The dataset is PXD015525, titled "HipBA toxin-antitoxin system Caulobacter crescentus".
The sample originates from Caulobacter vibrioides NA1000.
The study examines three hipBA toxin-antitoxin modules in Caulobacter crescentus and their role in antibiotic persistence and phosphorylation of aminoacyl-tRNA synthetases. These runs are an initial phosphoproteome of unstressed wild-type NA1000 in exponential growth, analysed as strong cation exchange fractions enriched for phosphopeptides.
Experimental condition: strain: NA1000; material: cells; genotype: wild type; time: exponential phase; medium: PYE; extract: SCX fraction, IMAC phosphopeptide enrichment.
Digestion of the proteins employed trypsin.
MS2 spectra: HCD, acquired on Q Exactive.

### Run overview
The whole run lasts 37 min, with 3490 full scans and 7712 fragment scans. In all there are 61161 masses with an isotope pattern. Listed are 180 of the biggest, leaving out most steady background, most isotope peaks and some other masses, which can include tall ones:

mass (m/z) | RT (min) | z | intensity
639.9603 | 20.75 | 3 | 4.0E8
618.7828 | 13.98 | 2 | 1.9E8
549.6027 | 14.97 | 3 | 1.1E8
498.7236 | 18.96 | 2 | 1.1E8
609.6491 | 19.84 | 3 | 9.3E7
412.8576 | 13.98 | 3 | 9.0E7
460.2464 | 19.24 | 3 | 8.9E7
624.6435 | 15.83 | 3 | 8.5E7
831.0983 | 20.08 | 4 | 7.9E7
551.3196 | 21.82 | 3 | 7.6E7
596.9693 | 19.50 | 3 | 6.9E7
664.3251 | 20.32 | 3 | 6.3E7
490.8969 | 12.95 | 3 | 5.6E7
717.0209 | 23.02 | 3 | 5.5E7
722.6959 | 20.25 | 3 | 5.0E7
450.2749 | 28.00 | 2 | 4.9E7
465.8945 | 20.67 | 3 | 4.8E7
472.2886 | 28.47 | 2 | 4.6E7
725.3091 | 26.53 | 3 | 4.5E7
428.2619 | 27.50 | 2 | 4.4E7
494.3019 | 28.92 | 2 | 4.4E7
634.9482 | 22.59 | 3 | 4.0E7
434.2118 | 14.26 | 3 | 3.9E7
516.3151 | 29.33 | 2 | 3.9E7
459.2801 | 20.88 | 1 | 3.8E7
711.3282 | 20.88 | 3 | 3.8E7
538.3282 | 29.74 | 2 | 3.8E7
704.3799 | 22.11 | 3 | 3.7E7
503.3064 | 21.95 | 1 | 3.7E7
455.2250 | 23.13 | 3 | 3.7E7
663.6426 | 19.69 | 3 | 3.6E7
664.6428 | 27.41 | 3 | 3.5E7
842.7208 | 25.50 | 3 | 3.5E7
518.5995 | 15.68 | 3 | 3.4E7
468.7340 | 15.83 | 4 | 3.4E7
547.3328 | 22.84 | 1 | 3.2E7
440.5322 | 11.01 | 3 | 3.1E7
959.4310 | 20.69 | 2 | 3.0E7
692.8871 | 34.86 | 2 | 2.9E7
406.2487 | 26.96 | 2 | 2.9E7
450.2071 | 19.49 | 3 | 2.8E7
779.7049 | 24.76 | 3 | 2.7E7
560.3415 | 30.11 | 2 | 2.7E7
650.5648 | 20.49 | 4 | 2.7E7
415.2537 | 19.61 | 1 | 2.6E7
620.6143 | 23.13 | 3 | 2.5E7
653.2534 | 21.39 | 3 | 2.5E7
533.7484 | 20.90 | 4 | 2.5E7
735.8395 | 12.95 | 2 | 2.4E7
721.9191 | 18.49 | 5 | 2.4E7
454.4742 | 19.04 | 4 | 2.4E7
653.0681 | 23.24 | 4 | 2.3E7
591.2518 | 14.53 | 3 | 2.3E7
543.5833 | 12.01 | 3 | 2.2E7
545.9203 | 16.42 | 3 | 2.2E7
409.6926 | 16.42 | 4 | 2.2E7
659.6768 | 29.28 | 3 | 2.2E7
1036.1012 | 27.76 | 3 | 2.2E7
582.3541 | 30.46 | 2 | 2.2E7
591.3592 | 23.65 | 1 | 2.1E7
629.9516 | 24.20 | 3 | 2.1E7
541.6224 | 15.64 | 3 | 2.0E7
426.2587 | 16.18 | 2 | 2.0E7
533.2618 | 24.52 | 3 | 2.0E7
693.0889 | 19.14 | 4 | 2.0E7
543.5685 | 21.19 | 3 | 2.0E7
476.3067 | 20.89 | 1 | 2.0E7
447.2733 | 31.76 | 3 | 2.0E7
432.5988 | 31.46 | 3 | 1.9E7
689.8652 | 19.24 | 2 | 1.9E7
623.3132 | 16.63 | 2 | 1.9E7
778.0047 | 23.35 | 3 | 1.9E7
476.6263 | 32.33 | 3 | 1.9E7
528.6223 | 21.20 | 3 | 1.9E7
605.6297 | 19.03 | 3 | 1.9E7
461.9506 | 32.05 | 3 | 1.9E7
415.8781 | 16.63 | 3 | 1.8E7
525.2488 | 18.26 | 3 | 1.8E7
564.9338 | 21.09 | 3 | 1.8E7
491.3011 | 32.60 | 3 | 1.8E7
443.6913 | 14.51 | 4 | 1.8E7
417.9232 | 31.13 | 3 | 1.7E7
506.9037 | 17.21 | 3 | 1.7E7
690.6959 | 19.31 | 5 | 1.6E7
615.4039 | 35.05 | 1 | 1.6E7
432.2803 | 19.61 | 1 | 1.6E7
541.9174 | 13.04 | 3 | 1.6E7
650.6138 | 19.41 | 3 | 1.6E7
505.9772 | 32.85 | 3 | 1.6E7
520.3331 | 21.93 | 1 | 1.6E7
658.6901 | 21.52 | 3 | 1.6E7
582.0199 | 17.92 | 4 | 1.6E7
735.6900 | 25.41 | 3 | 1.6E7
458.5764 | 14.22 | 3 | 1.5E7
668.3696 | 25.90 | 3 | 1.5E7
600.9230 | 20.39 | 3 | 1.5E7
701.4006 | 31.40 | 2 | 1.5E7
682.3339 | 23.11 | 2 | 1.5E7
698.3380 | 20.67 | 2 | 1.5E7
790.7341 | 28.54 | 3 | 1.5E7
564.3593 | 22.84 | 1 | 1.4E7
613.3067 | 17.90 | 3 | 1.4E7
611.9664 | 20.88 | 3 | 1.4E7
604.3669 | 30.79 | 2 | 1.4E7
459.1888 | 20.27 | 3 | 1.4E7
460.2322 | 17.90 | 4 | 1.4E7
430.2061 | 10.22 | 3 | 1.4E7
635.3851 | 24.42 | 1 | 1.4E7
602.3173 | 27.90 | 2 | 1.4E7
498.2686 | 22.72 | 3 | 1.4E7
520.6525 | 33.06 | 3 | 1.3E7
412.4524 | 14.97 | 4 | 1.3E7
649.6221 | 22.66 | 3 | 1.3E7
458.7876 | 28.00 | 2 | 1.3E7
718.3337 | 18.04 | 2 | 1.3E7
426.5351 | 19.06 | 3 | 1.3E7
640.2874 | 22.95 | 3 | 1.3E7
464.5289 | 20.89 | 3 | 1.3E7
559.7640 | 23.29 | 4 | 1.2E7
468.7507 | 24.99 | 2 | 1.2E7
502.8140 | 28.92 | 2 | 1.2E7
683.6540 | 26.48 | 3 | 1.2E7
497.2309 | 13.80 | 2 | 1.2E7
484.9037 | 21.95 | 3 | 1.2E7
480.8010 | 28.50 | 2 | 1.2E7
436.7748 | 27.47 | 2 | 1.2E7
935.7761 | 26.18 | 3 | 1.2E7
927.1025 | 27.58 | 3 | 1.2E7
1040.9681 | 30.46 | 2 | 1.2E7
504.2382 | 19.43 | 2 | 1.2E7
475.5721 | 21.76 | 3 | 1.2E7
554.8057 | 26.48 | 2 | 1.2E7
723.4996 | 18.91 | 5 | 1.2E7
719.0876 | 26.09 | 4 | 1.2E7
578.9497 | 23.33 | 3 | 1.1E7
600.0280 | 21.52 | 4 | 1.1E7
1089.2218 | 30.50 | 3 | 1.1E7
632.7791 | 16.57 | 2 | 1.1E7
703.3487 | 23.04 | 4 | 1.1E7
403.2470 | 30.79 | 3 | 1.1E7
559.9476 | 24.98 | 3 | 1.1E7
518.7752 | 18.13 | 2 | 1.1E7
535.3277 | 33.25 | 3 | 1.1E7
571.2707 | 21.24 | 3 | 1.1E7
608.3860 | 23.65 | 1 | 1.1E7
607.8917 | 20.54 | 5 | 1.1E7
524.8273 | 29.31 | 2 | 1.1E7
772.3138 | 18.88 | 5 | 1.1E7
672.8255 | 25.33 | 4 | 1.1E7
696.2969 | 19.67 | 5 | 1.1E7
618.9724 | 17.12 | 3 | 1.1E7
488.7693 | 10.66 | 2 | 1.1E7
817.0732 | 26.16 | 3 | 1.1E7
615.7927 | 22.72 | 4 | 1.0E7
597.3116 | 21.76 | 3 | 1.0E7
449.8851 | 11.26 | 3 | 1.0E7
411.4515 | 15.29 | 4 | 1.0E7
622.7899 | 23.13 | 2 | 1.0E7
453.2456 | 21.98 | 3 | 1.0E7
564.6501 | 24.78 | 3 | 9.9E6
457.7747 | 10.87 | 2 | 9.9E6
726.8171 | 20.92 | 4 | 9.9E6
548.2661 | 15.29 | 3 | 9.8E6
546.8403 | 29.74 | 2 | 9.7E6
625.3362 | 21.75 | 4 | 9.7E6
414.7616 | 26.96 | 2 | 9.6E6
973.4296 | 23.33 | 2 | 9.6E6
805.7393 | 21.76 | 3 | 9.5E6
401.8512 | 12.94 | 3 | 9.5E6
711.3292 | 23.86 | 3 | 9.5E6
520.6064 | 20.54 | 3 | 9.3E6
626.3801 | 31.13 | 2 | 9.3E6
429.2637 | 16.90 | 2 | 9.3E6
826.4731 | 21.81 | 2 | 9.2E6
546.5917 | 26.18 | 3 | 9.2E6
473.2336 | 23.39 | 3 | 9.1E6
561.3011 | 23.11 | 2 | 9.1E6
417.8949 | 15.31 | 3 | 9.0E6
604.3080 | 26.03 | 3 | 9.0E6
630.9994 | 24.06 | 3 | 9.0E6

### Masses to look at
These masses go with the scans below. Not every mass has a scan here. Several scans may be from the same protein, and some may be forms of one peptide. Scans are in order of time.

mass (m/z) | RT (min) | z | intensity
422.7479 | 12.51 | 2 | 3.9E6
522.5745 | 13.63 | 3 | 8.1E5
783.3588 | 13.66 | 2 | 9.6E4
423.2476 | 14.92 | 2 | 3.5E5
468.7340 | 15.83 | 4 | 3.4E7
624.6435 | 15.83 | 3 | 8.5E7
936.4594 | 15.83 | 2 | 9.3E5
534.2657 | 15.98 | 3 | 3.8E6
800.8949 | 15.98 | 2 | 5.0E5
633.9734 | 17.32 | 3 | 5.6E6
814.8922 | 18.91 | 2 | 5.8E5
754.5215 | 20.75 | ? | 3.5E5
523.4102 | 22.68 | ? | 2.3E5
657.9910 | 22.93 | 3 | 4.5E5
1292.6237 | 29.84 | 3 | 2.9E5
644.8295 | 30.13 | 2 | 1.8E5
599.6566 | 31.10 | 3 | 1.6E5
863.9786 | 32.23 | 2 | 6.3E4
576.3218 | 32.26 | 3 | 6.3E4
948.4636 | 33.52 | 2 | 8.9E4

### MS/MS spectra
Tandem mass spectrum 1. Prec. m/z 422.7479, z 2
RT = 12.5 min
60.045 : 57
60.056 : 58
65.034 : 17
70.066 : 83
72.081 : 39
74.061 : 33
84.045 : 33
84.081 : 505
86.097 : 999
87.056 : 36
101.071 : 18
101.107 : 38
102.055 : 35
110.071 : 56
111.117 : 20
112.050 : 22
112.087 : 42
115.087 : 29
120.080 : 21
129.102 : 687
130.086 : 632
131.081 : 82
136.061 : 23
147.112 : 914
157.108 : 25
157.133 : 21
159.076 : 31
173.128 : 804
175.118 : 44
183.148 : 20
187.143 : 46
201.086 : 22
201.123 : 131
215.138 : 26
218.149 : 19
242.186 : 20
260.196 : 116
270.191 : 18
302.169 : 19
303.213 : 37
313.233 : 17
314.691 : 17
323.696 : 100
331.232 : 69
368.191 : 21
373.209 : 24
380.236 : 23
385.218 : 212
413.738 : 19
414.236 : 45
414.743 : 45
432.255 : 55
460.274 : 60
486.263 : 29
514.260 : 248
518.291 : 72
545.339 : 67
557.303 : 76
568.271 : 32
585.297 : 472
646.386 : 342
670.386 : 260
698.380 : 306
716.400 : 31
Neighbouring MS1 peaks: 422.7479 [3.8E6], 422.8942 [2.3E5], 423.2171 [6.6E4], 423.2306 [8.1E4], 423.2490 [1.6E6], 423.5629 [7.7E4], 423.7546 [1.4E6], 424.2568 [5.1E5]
Candidate: RIDEALK
Est. probability: 99%
Close rivals: none
Explained peaks:
60.045 : 57 ?
60.056 : 58 ?
65.034 : 17 ?
70.066 : 83 ?
72.081 : 39 ?
74.061 : 33 ?
84.045 : 33 Imm-E-H2O
84.081 : 505 Imm-K-NH3
86.097 : 999 Imm-L/I
87.056 : 36 ?
101.071 : 18 ?
101.107 : 38 Imm-K
102.055 : 35 Imm-E
110.071 : 56 ?
111.117 : 20 ?
112.050 : 22 ?
112.087 : 42 Imm-R-NH3
115.087 : 29 ?
120.080 : 21 ?
129.102 : 687 y1-H2O+
130.086 : 632 y1-NH3+
131.081 : 82 ?
136.061 : 23 ?
147.112 : 914 y1+
157.108 : 25 ?
157.133 : 21 ?
159.076 : 31 ?
173.128 : 804 ?
175.118 : 44 ?
183.148 : 20 ?
187.143 : 46 ?
201.086 : 22 EA internal
201.123 : 131 ?
215.138 : 26 ?
218.149 : 19 ?
242.186 : 20 y2-H2O+
260.196 : 116 y2+
270.191 : 18 b2+
302.169 : 19 ?
303.213 : 37 ?
313.233 : 17 ?
314.691 : 17 ?
323.696 : 100 ?
331.232 : 69 y3+
368.191 : 21 b3-NH3+
373.209 : 24 ?
380.236 : 23 ?
385.218 : 212 b3+
413.738 : 19 parent-H2O++
414.236 : 45 parent-NH3++
414.743 : 45 ?
432.255 : 55 ?
460.274 : 60 y4+
486.263 : 29 a4+
514.260 : 248 b4+
518.291 : 72 ?
545.339 : 67 ?
557.303 : 76 a5+
568.271 : 32 b5-NH3+
585.297 : 472 b5+
646.386 : 342 ?
670.386 : 260 a6+
698.380 : 306 b6+
716.400 : 31 ?

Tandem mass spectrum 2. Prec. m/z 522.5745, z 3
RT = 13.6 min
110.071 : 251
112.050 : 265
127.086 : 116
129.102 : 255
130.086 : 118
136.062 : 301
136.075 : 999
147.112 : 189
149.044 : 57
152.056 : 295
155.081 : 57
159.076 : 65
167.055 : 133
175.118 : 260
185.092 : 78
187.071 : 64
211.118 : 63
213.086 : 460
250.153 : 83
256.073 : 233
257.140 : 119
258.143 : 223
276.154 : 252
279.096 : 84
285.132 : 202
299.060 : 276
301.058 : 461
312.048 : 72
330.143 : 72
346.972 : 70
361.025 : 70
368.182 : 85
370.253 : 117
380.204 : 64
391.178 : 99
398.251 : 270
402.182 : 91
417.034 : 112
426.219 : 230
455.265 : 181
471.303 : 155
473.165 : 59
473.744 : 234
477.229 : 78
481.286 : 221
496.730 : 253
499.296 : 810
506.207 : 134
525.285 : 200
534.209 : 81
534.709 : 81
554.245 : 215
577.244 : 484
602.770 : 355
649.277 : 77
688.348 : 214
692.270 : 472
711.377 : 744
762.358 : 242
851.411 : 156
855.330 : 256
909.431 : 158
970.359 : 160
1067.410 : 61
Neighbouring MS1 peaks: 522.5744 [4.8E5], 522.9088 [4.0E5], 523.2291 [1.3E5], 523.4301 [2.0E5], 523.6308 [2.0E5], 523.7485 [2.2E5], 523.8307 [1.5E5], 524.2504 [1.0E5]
Candidate: ARAVTPDYDADDEK
Est. probability: 99%
Close rivals: none
Explained peaks:
110.071 : 251 ?
112.050 : 265 ?
127.086 : 116 ?
129.102 : 255 y1-H2O+
130.086 : 118 y1-NH3+
136.062 : 301 ?
136.075 : 999 Imm-Y
147.112 : 189 y1+
149.044 : 57 ?
152.056 : 295 ?
155.081 : 57 ?
159.076 : 65 DA-CO internal
167.055 : 133 ?
175.118 : 260 ?
185.092 : 78 PD-CO internal
187.071 : 64 DA internal
211.118 : 63 b2-NH3+
213.086 : 460 PD internal
250.153 : 83 b5++
256.073 : 233 ?
257.140 : 119 ?
258.143 : 223 y2-H2O+
276.154 : 252 y2+
279.096 : 84 DY internal
285.132 : 202 ?
299.060 : 276 ?
301.058 : 461 ?
312.048 : 72 ?
330.143 : 72 ?
346.972 : 70 ?
361.025 : 70 ?
368.182 : 85 ?
370.253 : 117 a4+
380.204 : 64 ?
391.178 : 99 y3+
398.251 : 270 b4+
402.182 : 91 ?
417.034 : 112 ?
426.219 : 230 ?
455.265 : 181 ?
471.303 : 155 a5+
473.165 : 59 ?
473.744 : 234 ?
477.229 : 78 ?
481.286 : 221 b5-H2O+
496.730 : 253 ?
499.296 : 810 b5+
506.207 : 134 y4+
525.285 : 200 ?
534.209 : 81 y9++
534.709 : 81 y9++ 13C
554.245 : 215 ?
577.244 : 484 y5+
602.770 : 355 ?
649.277 : 77 ?
688.348 : 214 ?
692.270 : 472 y6+
711.377 : 744 b7+
762.358 : 242 ?
851.411 : 156 ?
855.330 : 256 y7+
909.431 : 158 ?
970.359 : 160 y8+
1067.410 : 61 y9+

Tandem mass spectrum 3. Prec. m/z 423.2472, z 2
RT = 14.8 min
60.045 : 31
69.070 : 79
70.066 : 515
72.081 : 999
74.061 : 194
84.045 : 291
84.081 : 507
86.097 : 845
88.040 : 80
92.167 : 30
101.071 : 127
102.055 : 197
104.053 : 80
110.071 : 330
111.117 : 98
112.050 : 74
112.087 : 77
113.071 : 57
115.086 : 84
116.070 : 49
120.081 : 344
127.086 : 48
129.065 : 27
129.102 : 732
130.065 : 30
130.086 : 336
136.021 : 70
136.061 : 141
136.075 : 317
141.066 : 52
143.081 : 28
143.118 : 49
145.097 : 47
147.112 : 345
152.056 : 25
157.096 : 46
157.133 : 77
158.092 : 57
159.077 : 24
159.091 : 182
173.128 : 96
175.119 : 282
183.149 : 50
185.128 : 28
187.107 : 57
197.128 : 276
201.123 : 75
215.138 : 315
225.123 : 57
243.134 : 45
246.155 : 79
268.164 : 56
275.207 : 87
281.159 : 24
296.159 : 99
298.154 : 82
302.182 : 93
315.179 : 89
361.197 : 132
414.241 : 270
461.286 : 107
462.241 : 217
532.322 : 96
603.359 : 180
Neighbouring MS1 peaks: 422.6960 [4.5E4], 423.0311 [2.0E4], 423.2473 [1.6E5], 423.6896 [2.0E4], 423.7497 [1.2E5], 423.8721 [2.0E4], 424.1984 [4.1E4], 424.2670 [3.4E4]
Candidate: ELAAWKK
Est. probability: 99%
Close rivals: none
Explained peaks:
60.045 : 31 ?
69.070 : 79 ?
70.066 : 515 ?
72.081 : 999 ?
74.061 : 194 ?
84.045 : 291 Imm-E-H2O
84.081 : 507 Imm-K-NH3
86.097 : 845 Imm-L/I
88.040 : 80 ?
92.167 : 30 ?
101.071 : 127 ?
102.055 : 197 a1+
104.053 : 80 ?
110.071 : 330 ?
111.117 : 98 ?
112.050 : 74 ?
112.087 : 77 ?
113.071 : 57 ?
115.086 : 84 ?
116.070 : 49 ?
120.081 : 344 ?
127.086 : 48 ?
129.065 : 27 ?
129.102 : 732 y1-H2O+
130.065 : 30 ?
130.086 : 336 y1-NH3+
136.021 : 70 ?
136.061 : 141 ?
136.075 : 317 ?
141.066 : 52 ?
143.081 : 28 ?
143.118 : 49 ?
145.097 : 47 ?
147.112 : 345 y1+
152.056 : 25 ?
157.096 : 46 ?
157.133 : 77 ?
158.092 : 57 ?
159.077 : 24 ?
159.091 : 182 Imm-W
173.128 : 96 ?
175.119 : 282 ?
183.149 : 50 ?
185.128 : 28 ?
187.107 : 57 ?
197.128 : 276 ?
201.123 : 75 ?
215.138 : 315 a2+
225.123 : 57 b2-H2O+
243.134 : 45 b2+
246.155 : 79 ?
268.164 : 56 ?
275.207 : 87 y2+
281.159 : 24 ?
296.159 : 99 b3-H2O+
298.154 : 82 ?
302.182 : 93 y5++
315.179 : 89 ?
361.197 : 132 ?
414.241 : 270 parent-H2O++
461.286 : 107 y3+
462.241 : 217 ?
532.322 : 96 y4+
603.359 : 180 y5+

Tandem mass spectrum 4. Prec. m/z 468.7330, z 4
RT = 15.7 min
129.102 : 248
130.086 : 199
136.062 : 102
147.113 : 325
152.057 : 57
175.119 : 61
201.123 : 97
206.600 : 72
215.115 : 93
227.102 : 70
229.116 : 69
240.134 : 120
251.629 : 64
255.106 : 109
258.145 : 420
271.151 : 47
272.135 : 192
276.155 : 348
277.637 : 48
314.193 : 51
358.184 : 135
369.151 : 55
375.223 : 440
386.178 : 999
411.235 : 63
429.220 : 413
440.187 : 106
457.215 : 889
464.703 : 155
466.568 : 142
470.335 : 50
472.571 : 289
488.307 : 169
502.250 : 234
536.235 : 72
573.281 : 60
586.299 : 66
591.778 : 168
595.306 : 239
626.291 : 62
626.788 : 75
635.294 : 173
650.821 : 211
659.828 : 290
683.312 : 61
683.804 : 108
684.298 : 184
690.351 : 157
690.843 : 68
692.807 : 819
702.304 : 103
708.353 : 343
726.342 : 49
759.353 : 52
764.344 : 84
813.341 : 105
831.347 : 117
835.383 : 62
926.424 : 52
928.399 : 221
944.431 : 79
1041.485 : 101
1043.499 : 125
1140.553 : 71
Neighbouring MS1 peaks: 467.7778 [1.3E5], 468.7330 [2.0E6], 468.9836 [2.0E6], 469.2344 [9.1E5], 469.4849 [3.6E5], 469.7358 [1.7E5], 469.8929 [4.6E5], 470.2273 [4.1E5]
Candidate: DRNAPEERVDSDIVEK
Est. probability: 99%
Close rivals: none
Explained peaks:
129.102 : 248 y1-H2O+
130.086 : 199 y1-NH3+
136.062 : 102 ?
147.113 : 325 y1+
152.057 : 57 ?
175.119 : 61 ?
201.123 : 97 ?
206.600 : 72 ?
215.115 : 93 ?
227.102 : 70 PE internal
229.116 : 69 ?
240.134 : 120 ?
251.629 : 64 ?
255.106 : 109 b2-NH3+
258.145 : 420 y2-H2O+
271.151 : 47 RN internal
272.135 : 192 b2+
276.155 : 348 y2+
277.637 : 48 b5++
314.193 : 51 ?
358.184 : 135 a3+
369.151 : 55 b3-NH3+
375.223 : 440 y3+
386.178 : 999 b3+
411.235 : 63 ?
429.220 : 413 a4+
440.187 : 106 b4-NH3+
457.215 : 889 b4+
464.703 : 155 ?
466.568 : 142 ?
470.335 : 50 ?
472.571 : 289 y12+++
488.307 : 169 y4+
502.250 : 234 ?
536.235 : 72 ?
573.281 : 60 ?
586.299 : 66 y15+++
591.778 : 168 b10++
595.306 : 239 y10++
626.291 : 62 b11-H2O++
626.788 : 75 b11-H2O++ 13C
635.294 : 173 b11++
650.821 : 211 y11-H2O++
659.828 : 290 y11++
683.312 : 61 b6+
683.804 : 108 b12-H2O++
684.298 : 184 b12-NH3++
690.351 : 157 ?
690.843 : 68 ?
692.807 : 819 b12++
702.304 : 103 ?
708.353 : 343 y12++
726.342 : 49 PEERVD internal
759.353 : 52 ?
764.344 : 84 ?
813.341 : 105 ?
831.347 : 117 ?
835.383 : 62 ?
926.424 : 52 ?
928.399 : 221 ?
944.431 : 79 ?
1041.485 : 101 ?
1043.499 : 125 ?
1140.553 : 71 ?

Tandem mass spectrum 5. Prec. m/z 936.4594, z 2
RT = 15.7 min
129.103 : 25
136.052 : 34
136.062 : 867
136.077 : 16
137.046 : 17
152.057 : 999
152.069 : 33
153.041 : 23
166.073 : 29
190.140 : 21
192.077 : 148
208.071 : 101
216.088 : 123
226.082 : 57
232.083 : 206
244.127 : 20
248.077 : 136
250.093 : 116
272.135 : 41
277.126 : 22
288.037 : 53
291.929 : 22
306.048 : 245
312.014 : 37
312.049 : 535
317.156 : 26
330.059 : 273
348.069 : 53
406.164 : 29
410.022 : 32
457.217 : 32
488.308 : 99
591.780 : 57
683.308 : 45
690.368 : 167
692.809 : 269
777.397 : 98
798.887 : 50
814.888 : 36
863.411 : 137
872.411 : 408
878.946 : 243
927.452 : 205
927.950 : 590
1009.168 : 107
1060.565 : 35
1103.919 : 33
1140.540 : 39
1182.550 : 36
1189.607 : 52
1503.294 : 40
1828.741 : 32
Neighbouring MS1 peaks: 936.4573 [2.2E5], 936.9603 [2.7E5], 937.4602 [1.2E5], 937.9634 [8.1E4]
The same neutral mass as scan 4, at another charge and at about the same time. The peaks in common include that scan's b2+, b4+, b6+, b10++, b12++ and y4+.
Candidate: DRNAPEERVDSDIVEK
Est. probability: 99%
Close rivals: none
Explained peaks:
129.103 : 25 y1-H2O+
136.052 : 34 ?
136.062 : 867 ?
136.077 : 16 ?
137.046 : 17 ?
152.057 : 999 ?
152.069 : 33 ?
153.041 : 23 ?
166.073 : 29 ?
190.140 : 21 ?
192.077 : 148 ?
208.071 : 101 ?
216.088 : 123 ?
226.082 : 57 ?
232.083 : 206 ?
244.127 : 20 ?
248.077 : 136 ?
250.093 : 116 ?
272.135 : 41 b2+
277.126 : 22 ?
288.037 : 53 ?
291.929 : 22 ?
306.048 : 245 ?
312.014 : 37 ?
312.049 : 535 ?
317.156 : 26 ?
330.059 : 273 ?
348.069 : 53 ?
406.164 : 29 ?
410.022 : 32 ?
457.217 : 32 b4+
488.308 : 99 y4+
591.780 : 57 b10++
683.308 : 45 b6+
690.368 : 167 y6+
692.809 : 269 b12++
777.397 : 98 ?
798.887 : 50 b14++
814.888 : 36 ?
863.411 : 137 b15++
872.411 : 408 ?
878.946 : 243 y15++
927.452 : 205 parent-H2O++
927.950 : 590 parent-NH3++
1009.168 : 107 ?
1060.565 : 35 y9+
1103.919 : 33 ?
1140.540 : 39 ?
1182.550 : 36 b10+
1189.607 : 52 y10+
1503.294 : 40 ?
1828.741 : 32 ?

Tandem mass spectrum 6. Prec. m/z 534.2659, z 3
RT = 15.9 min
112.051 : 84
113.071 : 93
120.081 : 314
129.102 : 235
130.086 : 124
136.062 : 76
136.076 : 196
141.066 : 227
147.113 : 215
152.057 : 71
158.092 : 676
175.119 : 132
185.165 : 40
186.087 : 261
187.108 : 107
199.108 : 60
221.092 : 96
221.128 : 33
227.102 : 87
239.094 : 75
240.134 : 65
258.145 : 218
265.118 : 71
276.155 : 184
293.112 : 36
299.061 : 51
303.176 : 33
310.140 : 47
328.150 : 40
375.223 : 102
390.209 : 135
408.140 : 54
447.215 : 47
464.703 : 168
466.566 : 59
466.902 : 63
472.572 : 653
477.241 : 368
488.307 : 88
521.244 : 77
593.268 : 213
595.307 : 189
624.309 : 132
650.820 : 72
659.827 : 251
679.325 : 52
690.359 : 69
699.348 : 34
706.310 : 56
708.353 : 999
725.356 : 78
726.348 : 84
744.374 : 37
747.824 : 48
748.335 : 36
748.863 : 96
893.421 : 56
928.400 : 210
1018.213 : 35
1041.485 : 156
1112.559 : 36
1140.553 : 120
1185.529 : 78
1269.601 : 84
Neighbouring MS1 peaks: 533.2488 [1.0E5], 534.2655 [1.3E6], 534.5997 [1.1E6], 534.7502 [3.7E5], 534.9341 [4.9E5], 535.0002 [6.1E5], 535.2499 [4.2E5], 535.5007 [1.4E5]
Against scan 4, this peptide measures about 271.13 Da lighter. The peaks in common include that scan's y1+, y2+, y3+, y4+, y10++, y11++, y12++ and y12+++. Shifted by that mass: scan 4's b4+ to 186.087 (b2+ here).
Candidate: NAPEERVDSDIVEK
Est. probability: 99%
Close rivals: none
Explained peaks:
112.051 : 84 ?
113.071 : 93 ?
120.081 : 314 ?
129.102 : 235 y1-H2O+
130.086 : 124 y1-NH3+
136.062 : 76 ?
136.076 : 196 ?
141.066 : 227 ?
147.113 : 215 y1+
152.057 : 71 ?
158.092 : 676 a2+
175.119 : 132 ?
185.165 : 40 ?
186.087 : 261 b2+
187.108 : 107 ?
199.108 : 60 PE-CO internal
221.092 : 96 ?
221.128 : 33 ?
227.102 : 87 PE internal
239.094 : 75 ?
240.134 : 65 ?
258.145 : 218 y2-H2O+
265.118 : 71 ?
276.155 : 184 y2+
293.112 : 36 ?
299.061 : 51 ?
303.176 : 33 ?
310.140 : 47 ?
328.150 : 40 ?
375.223 : 102 y3+
390.209 : 135 ?
408.140 : 54 ?
447.215 : 47 ?
464.703 : 168 ?
466.566 : 59 ?
466.902 : 63 ?
472.572 : 653 y12+++
477.241 : 368 ?
488.307 : 88 y4+
521.244 : 77 ?
593.268 : 213 ?
595.307 : 189 y10++
624.309 : 132 ?
650.820 : 72 y11-H2O++
659.827 : 251 y11++
679.325 : 52 ?
690.359 : 69 ?
699.348 : 34 y12-H2O++
706.310 : 56 ?
708.353 : 999 y12++
725.356 : 78 ?
726.348 : 84 ?
744.374 : 37 ?
747.824 : 48 ?
748.335 : 36 ?
748.863 : 96 ?
893.421 : 56 ?
928.400 : 210 ?
1018.213 : 35 ?
1041.485 : 156 ?
1112.559 : 36 ?
1140.553 : 120 ?
1185.529 : 78 ?
1269.601 : 84 ?

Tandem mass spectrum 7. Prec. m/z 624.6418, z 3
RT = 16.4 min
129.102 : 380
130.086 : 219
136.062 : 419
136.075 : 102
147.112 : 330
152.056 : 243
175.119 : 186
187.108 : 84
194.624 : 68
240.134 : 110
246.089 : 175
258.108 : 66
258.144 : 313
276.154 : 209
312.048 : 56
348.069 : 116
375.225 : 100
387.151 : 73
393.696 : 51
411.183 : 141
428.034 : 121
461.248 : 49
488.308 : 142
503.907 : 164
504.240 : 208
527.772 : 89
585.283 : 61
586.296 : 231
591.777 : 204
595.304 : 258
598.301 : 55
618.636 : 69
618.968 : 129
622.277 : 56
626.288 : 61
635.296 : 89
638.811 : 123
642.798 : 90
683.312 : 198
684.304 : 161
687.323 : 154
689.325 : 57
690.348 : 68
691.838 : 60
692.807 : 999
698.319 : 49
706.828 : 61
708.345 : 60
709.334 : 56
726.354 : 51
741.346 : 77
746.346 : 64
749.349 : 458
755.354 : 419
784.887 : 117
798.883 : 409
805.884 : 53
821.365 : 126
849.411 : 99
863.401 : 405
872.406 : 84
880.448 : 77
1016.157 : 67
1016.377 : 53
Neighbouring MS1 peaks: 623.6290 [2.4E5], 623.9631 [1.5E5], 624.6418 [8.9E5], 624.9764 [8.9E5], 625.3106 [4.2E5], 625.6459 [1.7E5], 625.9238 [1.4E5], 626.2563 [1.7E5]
The same neutral mass as scan 4, in a different charge state. Shared peaks include scan 4's b11++, b12++, y1+, y2+, y3+, y4+, y10++ and y12++.
Candidate: DRNAPEERVDSDIVEK
Est. probability: 99%
Close rivals: none
Explained peaks:
129.102 : 380 y1-H2O+
130.086 : 219 y1-NH3+
136.062 : 419 ?
136.075 : 102 ?
147.112 : 330 y1+
152.056 : 243 ?
175.119 : 186 ?
187.108 : 84 ?
194.624 : 68 ?
240.134 : 110 ?
246.089 : 175 ?
258.108 : 66 ?
258.144 : 313 y2-H2O+
276.154 : 209 y2+
312.048 : 56 ?
348.069 : 116 ?
375.225 : 100 y3+
387.151 : 73 ?
393.696 : 51 ?
411.183 : 141 ?
428.034 : 121 ?
461.248 : 49 ?
488.308 : 142 y4+
503.907 : 164 ?
504.240 : 208 ?
527.772 : 89 ?
585.283 : 61 ?
586.296 : 231 y10-H2O++
591.777 : 204 b10++
595.304 : 258 y10++
598.301 : 55 ?
618.636 : 69 parent-H2O+++
618.968 : 129 parent-NH3+++
622.277 : 56 ?
626.288 : 61 b11-H2O++
635.296 : 89 b11++
638.811 : 123 ?
642.798 : 90 ?
683.312 : 198 b6+
684.304 : 161 ?
687.323 : 154 ?
689.325 : 57 ?
690.348 : 68 ?
691.838 : 60 ?
692.807 : 999 b12++
698.319 : 49 ?
706.828 : 61 ?
708.345 : 60 y12++
709.334 : 56 ?
726.354 : 51 ?
741.346 : 77 ?
746.346 : 64 ?
749.349 : 458 b13++
755.354 : 419 ?
784.887 : 117 ?
798.883 : 409 b14++
805.884 : 53 ?
821.365 : 126 ?
849.411 : 99 ?
863.401 : 405 b15++
872.406 : 84 ?
880.448 : 77 ?
1016.157 : 67 ?
1016.377 : 53 ?

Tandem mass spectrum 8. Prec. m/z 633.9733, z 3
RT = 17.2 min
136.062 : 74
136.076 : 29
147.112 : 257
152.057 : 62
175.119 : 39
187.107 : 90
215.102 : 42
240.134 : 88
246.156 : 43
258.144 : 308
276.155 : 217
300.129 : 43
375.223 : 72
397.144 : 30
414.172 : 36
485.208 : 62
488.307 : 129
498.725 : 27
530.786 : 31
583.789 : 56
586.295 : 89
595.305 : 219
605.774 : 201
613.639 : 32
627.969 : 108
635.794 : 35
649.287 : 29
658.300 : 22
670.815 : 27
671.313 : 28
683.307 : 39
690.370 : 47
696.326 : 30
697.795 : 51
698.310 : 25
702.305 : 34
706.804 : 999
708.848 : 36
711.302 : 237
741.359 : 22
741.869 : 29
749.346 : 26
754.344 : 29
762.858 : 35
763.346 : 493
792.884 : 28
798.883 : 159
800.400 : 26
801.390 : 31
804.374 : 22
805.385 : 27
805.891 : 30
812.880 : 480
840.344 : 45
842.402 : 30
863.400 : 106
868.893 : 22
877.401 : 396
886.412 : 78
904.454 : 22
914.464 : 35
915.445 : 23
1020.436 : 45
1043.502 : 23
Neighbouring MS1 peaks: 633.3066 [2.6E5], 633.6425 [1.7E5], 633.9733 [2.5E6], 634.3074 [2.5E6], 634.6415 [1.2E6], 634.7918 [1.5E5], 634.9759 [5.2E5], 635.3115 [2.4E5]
Compared with scan 5, the neutral mass is about 27.99 Da heavier. The peaks in common include scan 5's y4+ and y6+. Shifted by that mass, divided by the ion's charge: scan 5's b2+ to 300.129, b4+ to 485.208, b6+ to 711.302, b10++ to 605.774, b12++ to 706.804.
Candidate: [Formyl]-DRNAPEERVDSDIVEK
Est. probability: 75%
Close rivals: none
Explained peaks:
136.062 : 74 ?
136.076 : 29 ?
147.112 : 257 y1+
152.057 : 62 ?
175.119 : 39 ?
187.107 : 90 VD-CO internal
215.102 : 42 VD internal
240.134 : 88 ?
246.156 : 43 ?
258.144 : 308 y2-H2O+
276.155 : 217 y2+
300.129 : 43 b2+
375.223 : 72 y3+
397.144 : 30 b3-NH3+
414.172 : 36 b3+
485.208 : 62 b4+
488.307 : 129 y4+
498.725 : 27 b8++
530.786 : 31 y9++
583.789 : 56 ?
586.295 : 89 y10-H2O++
595.305 : 219 y10++
605.774 : 201 b10++
613.639 : 32 ?
627.969 : 108 parent-H2O+++
635.794 : 35 ?
649.287 : 29 b11++
658.300 : 22 ?
670.815 : 27 ?
671.313 : 28 ?
683.307 : 39 a6+
690.370 : 47 y6+
696.326 : 30 ?
697.795 : 51 b12-H2O++
698.310 : 25 ?
702.305 : 34 ?
706.804 : 999 b12++
708.848 : 36 ?
711.302 : 237 b6+
741.359 : 22 ?
741.869 : 29 ?
749.346 : 26 ?
754.344 : 29 b13-H2O++
762.858 : 35 ?
763.346 : 493 b13++
792.884 : 28 ?
798.883 : 159 ?
800.400 : 26 ?
801.390 : 31 ?
804.374 : 22 b14-NH3++
805.385 : 27 y7+
805.891 : 30 ?
812.880 : 480 b14++
840.344 : 45 b7+
842.402 : 30 ?
863.400 : 106 ?
868.893 : 22 b15-NH3++
877.401 : 396 b15++
886.412 : 78 ?
904.454 : 22 y8+
914.464 : 35 ?
915.445 : 23 ?
1020.436 : 45 ?
1043.502 : 23 ?

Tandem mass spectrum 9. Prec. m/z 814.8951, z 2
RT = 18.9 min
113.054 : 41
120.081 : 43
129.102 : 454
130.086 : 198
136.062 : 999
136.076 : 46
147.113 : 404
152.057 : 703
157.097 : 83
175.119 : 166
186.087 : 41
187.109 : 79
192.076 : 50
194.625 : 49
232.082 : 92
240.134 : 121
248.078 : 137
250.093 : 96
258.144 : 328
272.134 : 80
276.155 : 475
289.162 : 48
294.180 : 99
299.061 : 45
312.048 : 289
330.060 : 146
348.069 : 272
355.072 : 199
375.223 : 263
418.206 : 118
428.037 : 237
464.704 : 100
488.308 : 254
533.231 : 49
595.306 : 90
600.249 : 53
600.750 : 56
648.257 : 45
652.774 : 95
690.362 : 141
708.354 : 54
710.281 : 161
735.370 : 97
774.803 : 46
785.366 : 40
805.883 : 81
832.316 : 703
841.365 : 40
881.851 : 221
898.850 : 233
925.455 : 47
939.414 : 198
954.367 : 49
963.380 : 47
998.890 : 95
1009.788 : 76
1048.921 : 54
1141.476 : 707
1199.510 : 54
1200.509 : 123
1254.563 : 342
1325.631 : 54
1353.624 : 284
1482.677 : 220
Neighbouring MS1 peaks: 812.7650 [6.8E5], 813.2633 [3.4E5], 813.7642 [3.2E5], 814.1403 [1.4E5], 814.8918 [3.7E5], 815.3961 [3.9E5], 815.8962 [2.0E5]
Compared with scan 6, the neutral mass is about 28.00 Da heavier. Recurring here: scan 6's y1+, y2+, y3+, y4+, y10++ and y12++.
Candidate: [Formyl]-NAPEERVDSDIVEK
Est. probability: 85%
Close rivals: none
Explained peaks:
113.054 : 41 ?
120.081 : 43 ?
129.102 : 454 y1-H2O+
130.086 : 198 y1-NH3+
136.062 : 999 ?
136.076 : 46 ?
147.113 : 404 y1+
152.057 : 703 ?
157.097 : 83 ?
175.119 : 166 ?
186.087 : 41 a2+
187.109 : 79 ?
192.076 : 50 ?
194.625 : 49 ?
232.082 : 92 ?
240.134 : 121 ?
248.078 : 137 ?
250.093 : 96 ?
258.144 : 328 y2-H2O+
272.134 : 80 ?
276.155 : 475 y2+
289.162 : 48 ?
294.180 : 99 ?
299.061 : 45 ?
312.048 : 289 ?
330.060 : 146 ?
348.069 : 272 ?
355.072 : 199 ?
375.223 : 263 y3+
418.206 : 118 ?
428.037 : 237 ?
464.704 : 100 ?
488.308 : 254 y4+
533.231 : 49 ?
595.306 : 90 y10++
600.249 : 53 ?
600.750 : 56 ?
648.257 : 45 ?
652.774 : 95 ?
690.362 : 141 y6+
708.354 : 54 y12++
710.281 : 161 ?
735.370 : 97 ?
774.803 : 46 ?
785.366 : 40 ?
805.883 : 81 parent-H2O++
832.316 : 703 ?
841.365 : 40 ?
881.851 : 221 ?
898.850 : 233 ?
925.455 : 47 ?
939.414 : 198 b8+
954.367 : 49 ?
963.380 : 47 ?
998.890 : 95 ?
1009.788 : 76 ?
1048.921 : 54 ?
1141.476 : 707 b10+
1199.510 : 54 ?
1200.509 : 123 ?
1254.563 : 342 b11+
1325.631 : 54 a12+
1353.624 : 284 b12+
1482.677 : 220 b13+

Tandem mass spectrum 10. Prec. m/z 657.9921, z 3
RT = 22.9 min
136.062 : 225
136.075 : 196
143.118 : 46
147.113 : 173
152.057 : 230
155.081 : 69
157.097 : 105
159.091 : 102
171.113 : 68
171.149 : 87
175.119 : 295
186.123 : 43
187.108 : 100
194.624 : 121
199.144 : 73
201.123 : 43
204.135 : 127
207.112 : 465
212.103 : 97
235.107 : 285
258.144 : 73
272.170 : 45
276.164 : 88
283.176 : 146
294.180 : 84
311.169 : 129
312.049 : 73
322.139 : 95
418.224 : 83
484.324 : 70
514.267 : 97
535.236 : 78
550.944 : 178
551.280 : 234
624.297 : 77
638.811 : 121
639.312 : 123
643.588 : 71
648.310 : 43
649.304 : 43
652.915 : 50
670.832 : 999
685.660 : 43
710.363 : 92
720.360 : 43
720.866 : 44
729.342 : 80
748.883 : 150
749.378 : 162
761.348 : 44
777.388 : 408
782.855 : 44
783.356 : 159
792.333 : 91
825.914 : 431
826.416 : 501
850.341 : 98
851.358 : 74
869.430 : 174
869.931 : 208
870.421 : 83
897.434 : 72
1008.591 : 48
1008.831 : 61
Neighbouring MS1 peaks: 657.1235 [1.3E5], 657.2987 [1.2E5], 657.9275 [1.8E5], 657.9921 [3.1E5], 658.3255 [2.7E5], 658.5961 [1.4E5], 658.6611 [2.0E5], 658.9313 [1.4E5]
Candidate: SFSPGGVPTDEVAAYYRR
Est. probability: 90%
Close rivals: none
Explained peaks:
136.062 : 225 ?
136.075 : 196 Imm-Y
143.118 : 46 VA-CO internal
147.113 : 173 ?
152.057 : 230 ?
155.081 : 69 PG internal
157.097 : 105 GV internal
159.091 : 102 ?
171.113 : 68 VA internal
171.149 : 87 ?
175.119 : 295 y1+
186.123 : 43 ?
187.108 : 100 ?
194.624 : 121 ?
199.144 : 73 ?
201.123 : 43 ?
204.135 : 127 ?
207.112 : 465 a2+
212.103 : 97 PGG internal
235.107 : 285 b2+
258.144 : 73 ?
272.170 : 45 ?
276.164 : 88 ?
283.176 : 146 ?
294.180 : 84 ?
311.169 : 129 PGGV internal
312.049 : 73 ?
322.139 : 95 b3+
418.224 : 83 ?
484.324 : 70 ?
514.267 : 97 y8++
535.236 : 78 ?
550.944 : 178 y15+++
551.280 : 234 y15+++ 13C
624.297 : 77 ?
638.811 : 121 ?
639.312 : 123 ?
643.588 : 71 ?
648.310 : 43 ?
649.304 : 43 ?
652.915 : 50 ?
670.832 : 999 y11++
685.660 : 43 ?
710.363 : 92 ?
720.360 : 43 y12++
720.866 : 44 y12++ 13C
729.342 : 80 ?
748.883 : 150 y13++
749.378 : 162 ?
761.348 : 44 ?
777.388 : 408 y14++
782.855 : 44 ?
783.356 : 159 ?
792.333 : 91 ?
825.914 : 431 y15++
826.416 : 501 y15++ 13C
850.341 : 98 ?
851.358 : 74 ?
869.430 : 174 y16++
869.931 : 208 y16++ 13C
870.421 : 83 ?
897.434 : 72 ?
1008.591 : 48 ?
1008.831 : 61 ?

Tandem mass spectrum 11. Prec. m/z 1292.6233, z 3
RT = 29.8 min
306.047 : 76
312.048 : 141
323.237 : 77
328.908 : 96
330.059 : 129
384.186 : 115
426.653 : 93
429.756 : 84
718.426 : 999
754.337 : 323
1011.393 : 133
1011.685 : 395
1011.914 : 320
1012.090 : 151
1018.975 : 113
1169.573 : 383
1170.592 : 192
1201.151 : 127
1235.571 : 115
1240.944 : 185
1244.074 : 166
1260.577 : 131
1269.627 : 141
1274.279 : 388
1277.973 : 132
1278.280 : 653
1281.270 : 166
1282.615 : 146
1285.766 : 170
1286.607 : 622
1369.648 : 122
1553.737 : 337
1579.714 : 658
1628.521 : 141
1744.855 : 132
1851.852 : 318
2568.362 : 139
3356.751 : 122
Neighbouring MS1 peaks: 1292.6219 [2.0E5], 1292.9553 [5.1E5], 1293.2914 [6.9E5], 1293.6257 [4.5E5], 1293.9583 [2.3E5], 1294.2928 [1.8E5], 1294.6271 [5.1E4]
Candidate: no reliable match

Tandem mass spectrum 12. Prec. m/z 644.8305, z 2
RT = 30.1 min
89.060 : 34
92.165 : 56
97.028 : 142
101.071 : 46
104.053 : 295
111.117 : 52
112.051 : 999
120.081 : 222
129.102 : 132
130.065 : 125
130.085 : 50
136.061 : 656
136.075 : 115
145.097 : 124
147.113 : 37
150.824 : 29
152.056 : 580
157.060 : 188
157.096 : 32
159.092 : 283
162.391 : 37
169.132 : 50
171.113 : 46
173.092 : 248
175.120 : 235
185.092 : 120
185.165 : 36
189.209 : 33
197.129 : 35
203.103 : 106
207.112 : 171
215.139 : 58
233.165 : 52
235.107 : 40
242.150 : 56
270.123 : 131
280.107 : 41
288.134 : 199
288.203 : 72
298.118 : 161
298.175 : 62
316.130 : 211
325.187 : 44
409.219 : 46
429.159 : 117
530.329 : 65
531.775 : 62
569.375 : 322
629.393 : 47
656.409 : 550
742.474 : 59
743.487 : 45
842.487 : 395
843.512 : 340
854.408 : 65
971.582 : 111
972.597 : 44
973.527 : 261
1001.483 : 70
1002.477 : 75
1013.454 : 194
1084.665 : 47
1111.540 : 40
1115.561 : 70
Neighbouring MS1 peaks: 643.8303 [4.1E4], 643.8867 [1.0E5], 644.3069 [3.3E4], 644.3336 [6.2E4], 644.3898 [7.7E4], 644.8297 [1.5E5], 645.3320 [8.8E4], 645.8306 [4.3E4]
Candidate: EWMWSPVVVR
Est. probability: 99%
Close rivals: none
Explained peaks:
89.060 : 34 ?
92.165 : 56 ?
97.028 : 142 ?
101.071 : 46 ?
104.053 : 295 Imm-M
111.117 : 52 ?
112.051 : 999 ?
120.081 : 222 ?
129.102 : 132 ?
130.065 : 125 ?
130.085 : 50 ?
136.061 : 656 ?
136.075 : 115 ?
145.097 : 124 ?
147.113 : 37 ?
150.824 : 29 ?
152.056 : 580 ?
157.060 : 188 ?
157.096 : 32 ?
159.092 : 283 Imm-W
162.391 : 37 ?
169.132 : 50 ?
171.113 : 46 ?
173.092 : 248 ?
175.120 : 235 y1+
185.092 : 120 ?
185.165 : 36 ?
189.209 : 33 ?
197.129 : 35 ?
203.103 : 106 ?
207.112 : 171 ?
215.139 : 58 ?
233.165 : 52 ?
235.107 : 40 ?
242.150 : 56 ?
270.123 : 131 ?
280.107 : 41 ?
288.134 : 199 a2+
288.203 : 72 ?
298.118 : 161 b2-H2O+
298.175 : 62 ?
316.130 : 211 b2+
325.187 : 44 ?
409.219 : 46 ?
429.159 : 117 b3-H2O+
530.329 : 65 ?
531.775 : 62 ?
569.375 : 322 y5+
629.393 : 47 ?
656.409 : 550 y6+
742.474 : 59 ?
743.487 : 45 ?
842.487 : 395 y7+
843.512 : 340 ?
854.408 : 65 ?
971.582 : 111 ?
972.597 : 44 ?
973.527 : 261 y8+
1001.483 : 70 ?
1002.477 : 75 ?
1013.454 : 194 ?
1084.665 : 47 ?
1111.540 : 40 ?
1115.561 : 70 ?
Further peaks fit a co-eluting peptide: TTLQTLVIELR (2+), giving b2+ 203.103, y2+ 288.203, y4+ 530.329, y5+ 629.393, y8+ 971.582, y9+ 1084.665

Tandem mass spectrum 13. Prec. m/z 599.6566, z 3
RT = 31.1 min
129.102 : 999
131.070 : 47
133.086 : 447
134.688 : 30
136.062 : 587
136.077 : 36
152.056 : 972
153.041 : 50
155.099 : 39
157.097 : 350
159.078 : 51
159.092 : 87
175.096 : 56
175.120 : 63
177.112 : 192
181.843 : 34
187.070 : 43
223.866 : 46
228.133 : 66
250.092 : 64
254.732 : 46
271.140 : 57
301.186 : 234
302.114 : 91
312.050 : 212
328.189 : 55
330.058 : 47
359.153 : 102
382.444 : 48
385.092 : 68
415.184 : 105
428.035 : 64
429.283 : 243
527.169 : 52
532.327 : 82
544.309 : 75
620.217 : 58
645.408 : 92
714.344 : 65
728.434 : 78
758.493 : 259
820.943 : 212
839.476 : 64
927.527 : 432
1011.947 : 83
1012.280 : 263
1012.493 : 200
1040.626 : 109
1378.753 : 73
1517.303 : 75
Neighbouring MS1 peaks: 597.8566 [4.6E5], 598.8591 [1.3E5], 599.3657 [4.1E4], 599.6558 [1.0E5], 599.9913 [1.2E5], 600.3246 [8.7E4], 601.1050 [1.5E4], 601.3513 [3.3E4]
Candidate: GVADLDWLAQALDKPGK
Est. probability: 99%
Close rivals: none
Explained peaks:
129.102 : 999 a2+
131.070 : 47 ?
133.086 : 447 ?
134.688 : 30 ?
136.062 : 587 ?
136.077 : 36 ?
152.056 : 972 ?
153.041 : 50 ?
155.099 : 39 ?
157.097 : 350 b2+
159.078 : 51 ?
159.092 : 87 Imm-W
175.096 : 56 ?
175.120 : 63 ?
177.112 : 192 ?
181.843 : 34 ?
187.070 : 43 ?
223.866 : 46 ?
228.133 : 66 b3+
250.092 : 64 ?
254.732 : 46 ?
271.140 : 57 AQA internal
301.186 : 234 y3+
302.114 : 91 ?
312.050 : 212 ?
328.189 : 55 ?
330.058 : 47 ?
359.153 : 102 ?
382.444 : 48 ?
385.092 : 68 ?
415.184 : 105 ADLD internal
428.035 : 64 ?
429.283 : 243 y4+
527.169 : 52 ?
532.327 : 82 ?
544.309 : 75 y5+
620.217 : 58 ?
645.408 : 92 ?
714.344 : 65 ?
728.434 : 78 y7+
758.493 : 259 ?
820.943 : 212 y15++
839.476 : 64 y8-NH3+
927.527 : 432 y9+
1011.947 : 83 ?
1012.280 : 263 ?
1012.493 : 200 ?
1040.626 : 109 y10+
1378.753 : 73 ?
1517.303 : 75 ?

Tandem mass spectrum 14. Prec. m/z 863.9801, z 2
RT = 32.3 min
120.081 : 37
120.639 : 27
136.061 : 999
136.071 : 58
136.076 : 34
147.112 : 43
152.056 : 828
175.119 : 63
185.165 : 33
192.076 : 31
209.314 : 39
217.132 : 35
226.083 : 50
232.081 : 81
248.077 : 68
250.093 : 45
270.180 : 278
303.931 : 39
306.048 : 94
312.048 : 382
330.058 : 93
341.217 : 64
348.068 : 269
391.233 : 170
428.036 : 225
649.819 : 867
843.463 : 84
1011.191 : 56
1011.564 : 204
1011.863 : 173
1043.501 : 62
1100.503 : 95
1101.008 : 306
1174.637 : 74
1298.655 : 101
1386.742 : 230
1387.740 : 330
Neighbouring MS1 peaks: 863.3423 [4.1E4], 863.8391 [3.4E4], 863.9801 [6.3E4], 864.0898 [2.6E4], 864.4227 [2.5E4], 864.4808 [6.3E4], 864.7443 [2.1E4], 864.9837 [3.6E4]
Candidate: GVLAPDFALDAGLAQLR
Est. probability: 90%
Close rivals: none
Explained peaks:
120.081 : 37 Imm-F
120.639 : 27 ?
136.061 : 999 ?
136.071 : 58 ?
136.076 : 34 ?
147.112 : 43 ?
152.056 : 828 ?
175.119 : 63 y1+
185.165 : 33 ?
192.076 : 31 ?
209.314 : 39 ?
217.132 : 35 ?
226.083 : 50 ?
232.081 : 81 ?
248.077 : 68 ?
250.093 : 45 ?
270.180 : 278 b3+
303.931 : 39 ?
306.048 : 94 ?
312.048 : 382 ?
330.058 : 93 ?
341.217 : 64 b4+
348.068 : 269 ?
391.233 : 170 ?
428.036 : 225 ?
649.819 : 867 ?
843.463 : 84 y8+
1011.191 : 56 ?
1011.564 : 204 ?
1011.863 : 173 ?
1043.501 : 62 ?
1100.503 : 95 ?
1101.008 : 306 ?
1174.637 : 74 y11+
1298.655 : 101 ?
1386.742 : 230 y13+
1387.740 : 330 y13+ 13C

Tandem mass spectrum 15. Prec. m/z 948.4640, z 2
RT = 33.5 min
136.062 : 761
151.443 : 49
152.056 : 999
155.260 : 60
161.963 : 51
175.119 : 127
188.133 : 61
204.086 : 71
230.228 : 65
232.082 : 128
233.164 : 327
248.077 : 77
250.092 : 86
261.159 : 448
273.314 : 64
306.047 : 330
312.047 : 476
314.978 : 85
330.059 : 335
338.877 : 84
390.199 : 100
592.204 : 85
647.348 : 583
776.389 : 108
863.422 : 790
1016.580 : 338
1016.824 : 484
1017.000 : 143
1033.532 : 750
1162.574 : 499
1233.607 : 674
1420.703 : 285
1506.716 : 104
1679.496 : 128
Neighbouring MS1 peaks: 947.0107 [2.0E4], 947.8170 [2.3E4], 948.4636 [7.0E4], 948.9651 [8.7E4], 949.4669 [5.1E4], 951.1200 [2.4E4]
Candidate: LFESWAEGLSEPLFDR
Est. probability: 99%
Close rivals: none
Explained peaks:
136.062 : 761 ?
151.443 : 49 ?
152.056 : 999 ?
155.260 : 60 ?
161.963 : 51 ?
175.119 : 127 y1+
188.133 : 61 ?
204.086 : 71 ?
230.228 : 65 ?
232.082 : 128 ?
233.164 : 327 a2+
248.077 : 77 ?
250.092 : 86 ?
261.159 : 448 b2+
273.314 : 64 ?
306.047 : 330 ?
312.047 : 476 ?
314.978 : 85 ?
330.059 : 335 ?
338.877 : 84 ?
390.199 : 100 b3+
592.204 : 85 ?
647.348 : 583 y5+
776.389 : 108 y6+
863.422 : 790 y7+
1016.580 : 338 ?
1016.824 : 484 ?
1017.000 : 143 ?
1033.532 : 750 y9+
1162.574 : 499 y10+
1233.607 : 674 y11+
1420.703 : 285 ?
1506.716 : 104 y13+
1679.496 : 128 ?

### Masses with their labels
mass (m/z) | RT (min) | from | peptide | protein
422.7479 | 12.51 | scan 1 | RIDEALK | frr
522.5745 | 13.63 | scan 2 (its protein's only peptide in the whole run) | ARAVTPDYDADDEK | TIGR02300 family protein (A0A0H3CDT2) (rests on one peptide)
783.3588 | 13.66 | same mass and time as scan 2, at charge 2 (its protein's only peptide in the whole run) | ARAVTPDYDADDEK | TIGR02300 family protein (A0A0H3CDT2) (rests on one peptide)
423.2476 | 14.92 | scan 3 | ELAAWKK | Old yellow enzyme (OYE)-family NADH:flavin oxidoreductase (A0A0H3C8H7)
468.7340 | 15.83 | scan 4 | DRNAPEERVDSDIVEK | rpsE
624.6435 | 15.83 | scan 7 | DRNAPEERVDSDIVEK | rpsE
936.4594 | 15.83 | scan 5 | DRNAPEERVDSDIVEK | rpsE
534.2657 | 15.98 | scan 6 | NAPEERVDSDIVEK | rpsE
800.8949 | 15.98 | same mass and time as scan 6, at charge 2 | NAPEERVDSDIVEK | rpsE
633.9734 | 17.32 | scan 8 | [Formyl]-DRNAPEERVDSDIVEK (uncertain) | rpsE, if the peptide is right
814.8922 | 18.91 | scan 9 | [Formyl]-NAPEERVDSDIVEK | rpsE
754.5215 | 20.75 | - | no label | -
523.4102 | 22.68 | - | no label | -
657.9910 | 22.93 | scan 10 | SFSPGGVPTDEVAAYYRR | Old yellow enzyme (OYE)-family NADH:flavin oxidoreductase (A0A0H3C8H7)
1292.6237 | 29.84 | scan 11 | no label | -
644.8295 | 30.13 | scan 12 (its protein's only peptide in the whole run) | EWMWSPVVVR | DUF4440 domain-containing protein (A0A0H3C2T4) (rests on one peptide)
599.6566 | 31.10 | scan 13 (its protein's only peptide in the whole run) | GVADLDWLAQALDKPGK | Cysteine desulfurase (A0A0H3CAQ6) (rests on one peptide)
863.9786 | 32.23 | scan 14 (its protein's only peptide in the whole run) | GVLAPDFALDAGLAQLR | DUF885 domain-containing protein (A0A0H3C9R8) (rests on one peptide)
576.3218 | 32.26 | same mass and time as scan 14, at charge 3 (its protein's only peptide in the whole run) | GVLAPDFALDAGLAQLR | DUF885 domain-containing protein (A0A0H3C9R8) (rests on one peptide)
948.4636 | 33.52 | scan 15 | LFESWAEGLSEPLFDR | hemE

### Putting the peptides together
- Scans 3 and 10: 2 peptides of Old yellow enzyme (OYE)-family NADH:flavin oxidoreductase (CCNA_02213, A0A0H3C8H7). These scans cover residues 29-46 and 81-87 of its 363 residues.
- Scans 4, 5, 6, 7 and 9: 2 peptides of Small ribosomal subunit protein uS5 (rpsE, B8H4F1). These scans cover residues 19-34 of its 201 residues. Scan 8 may belong here too.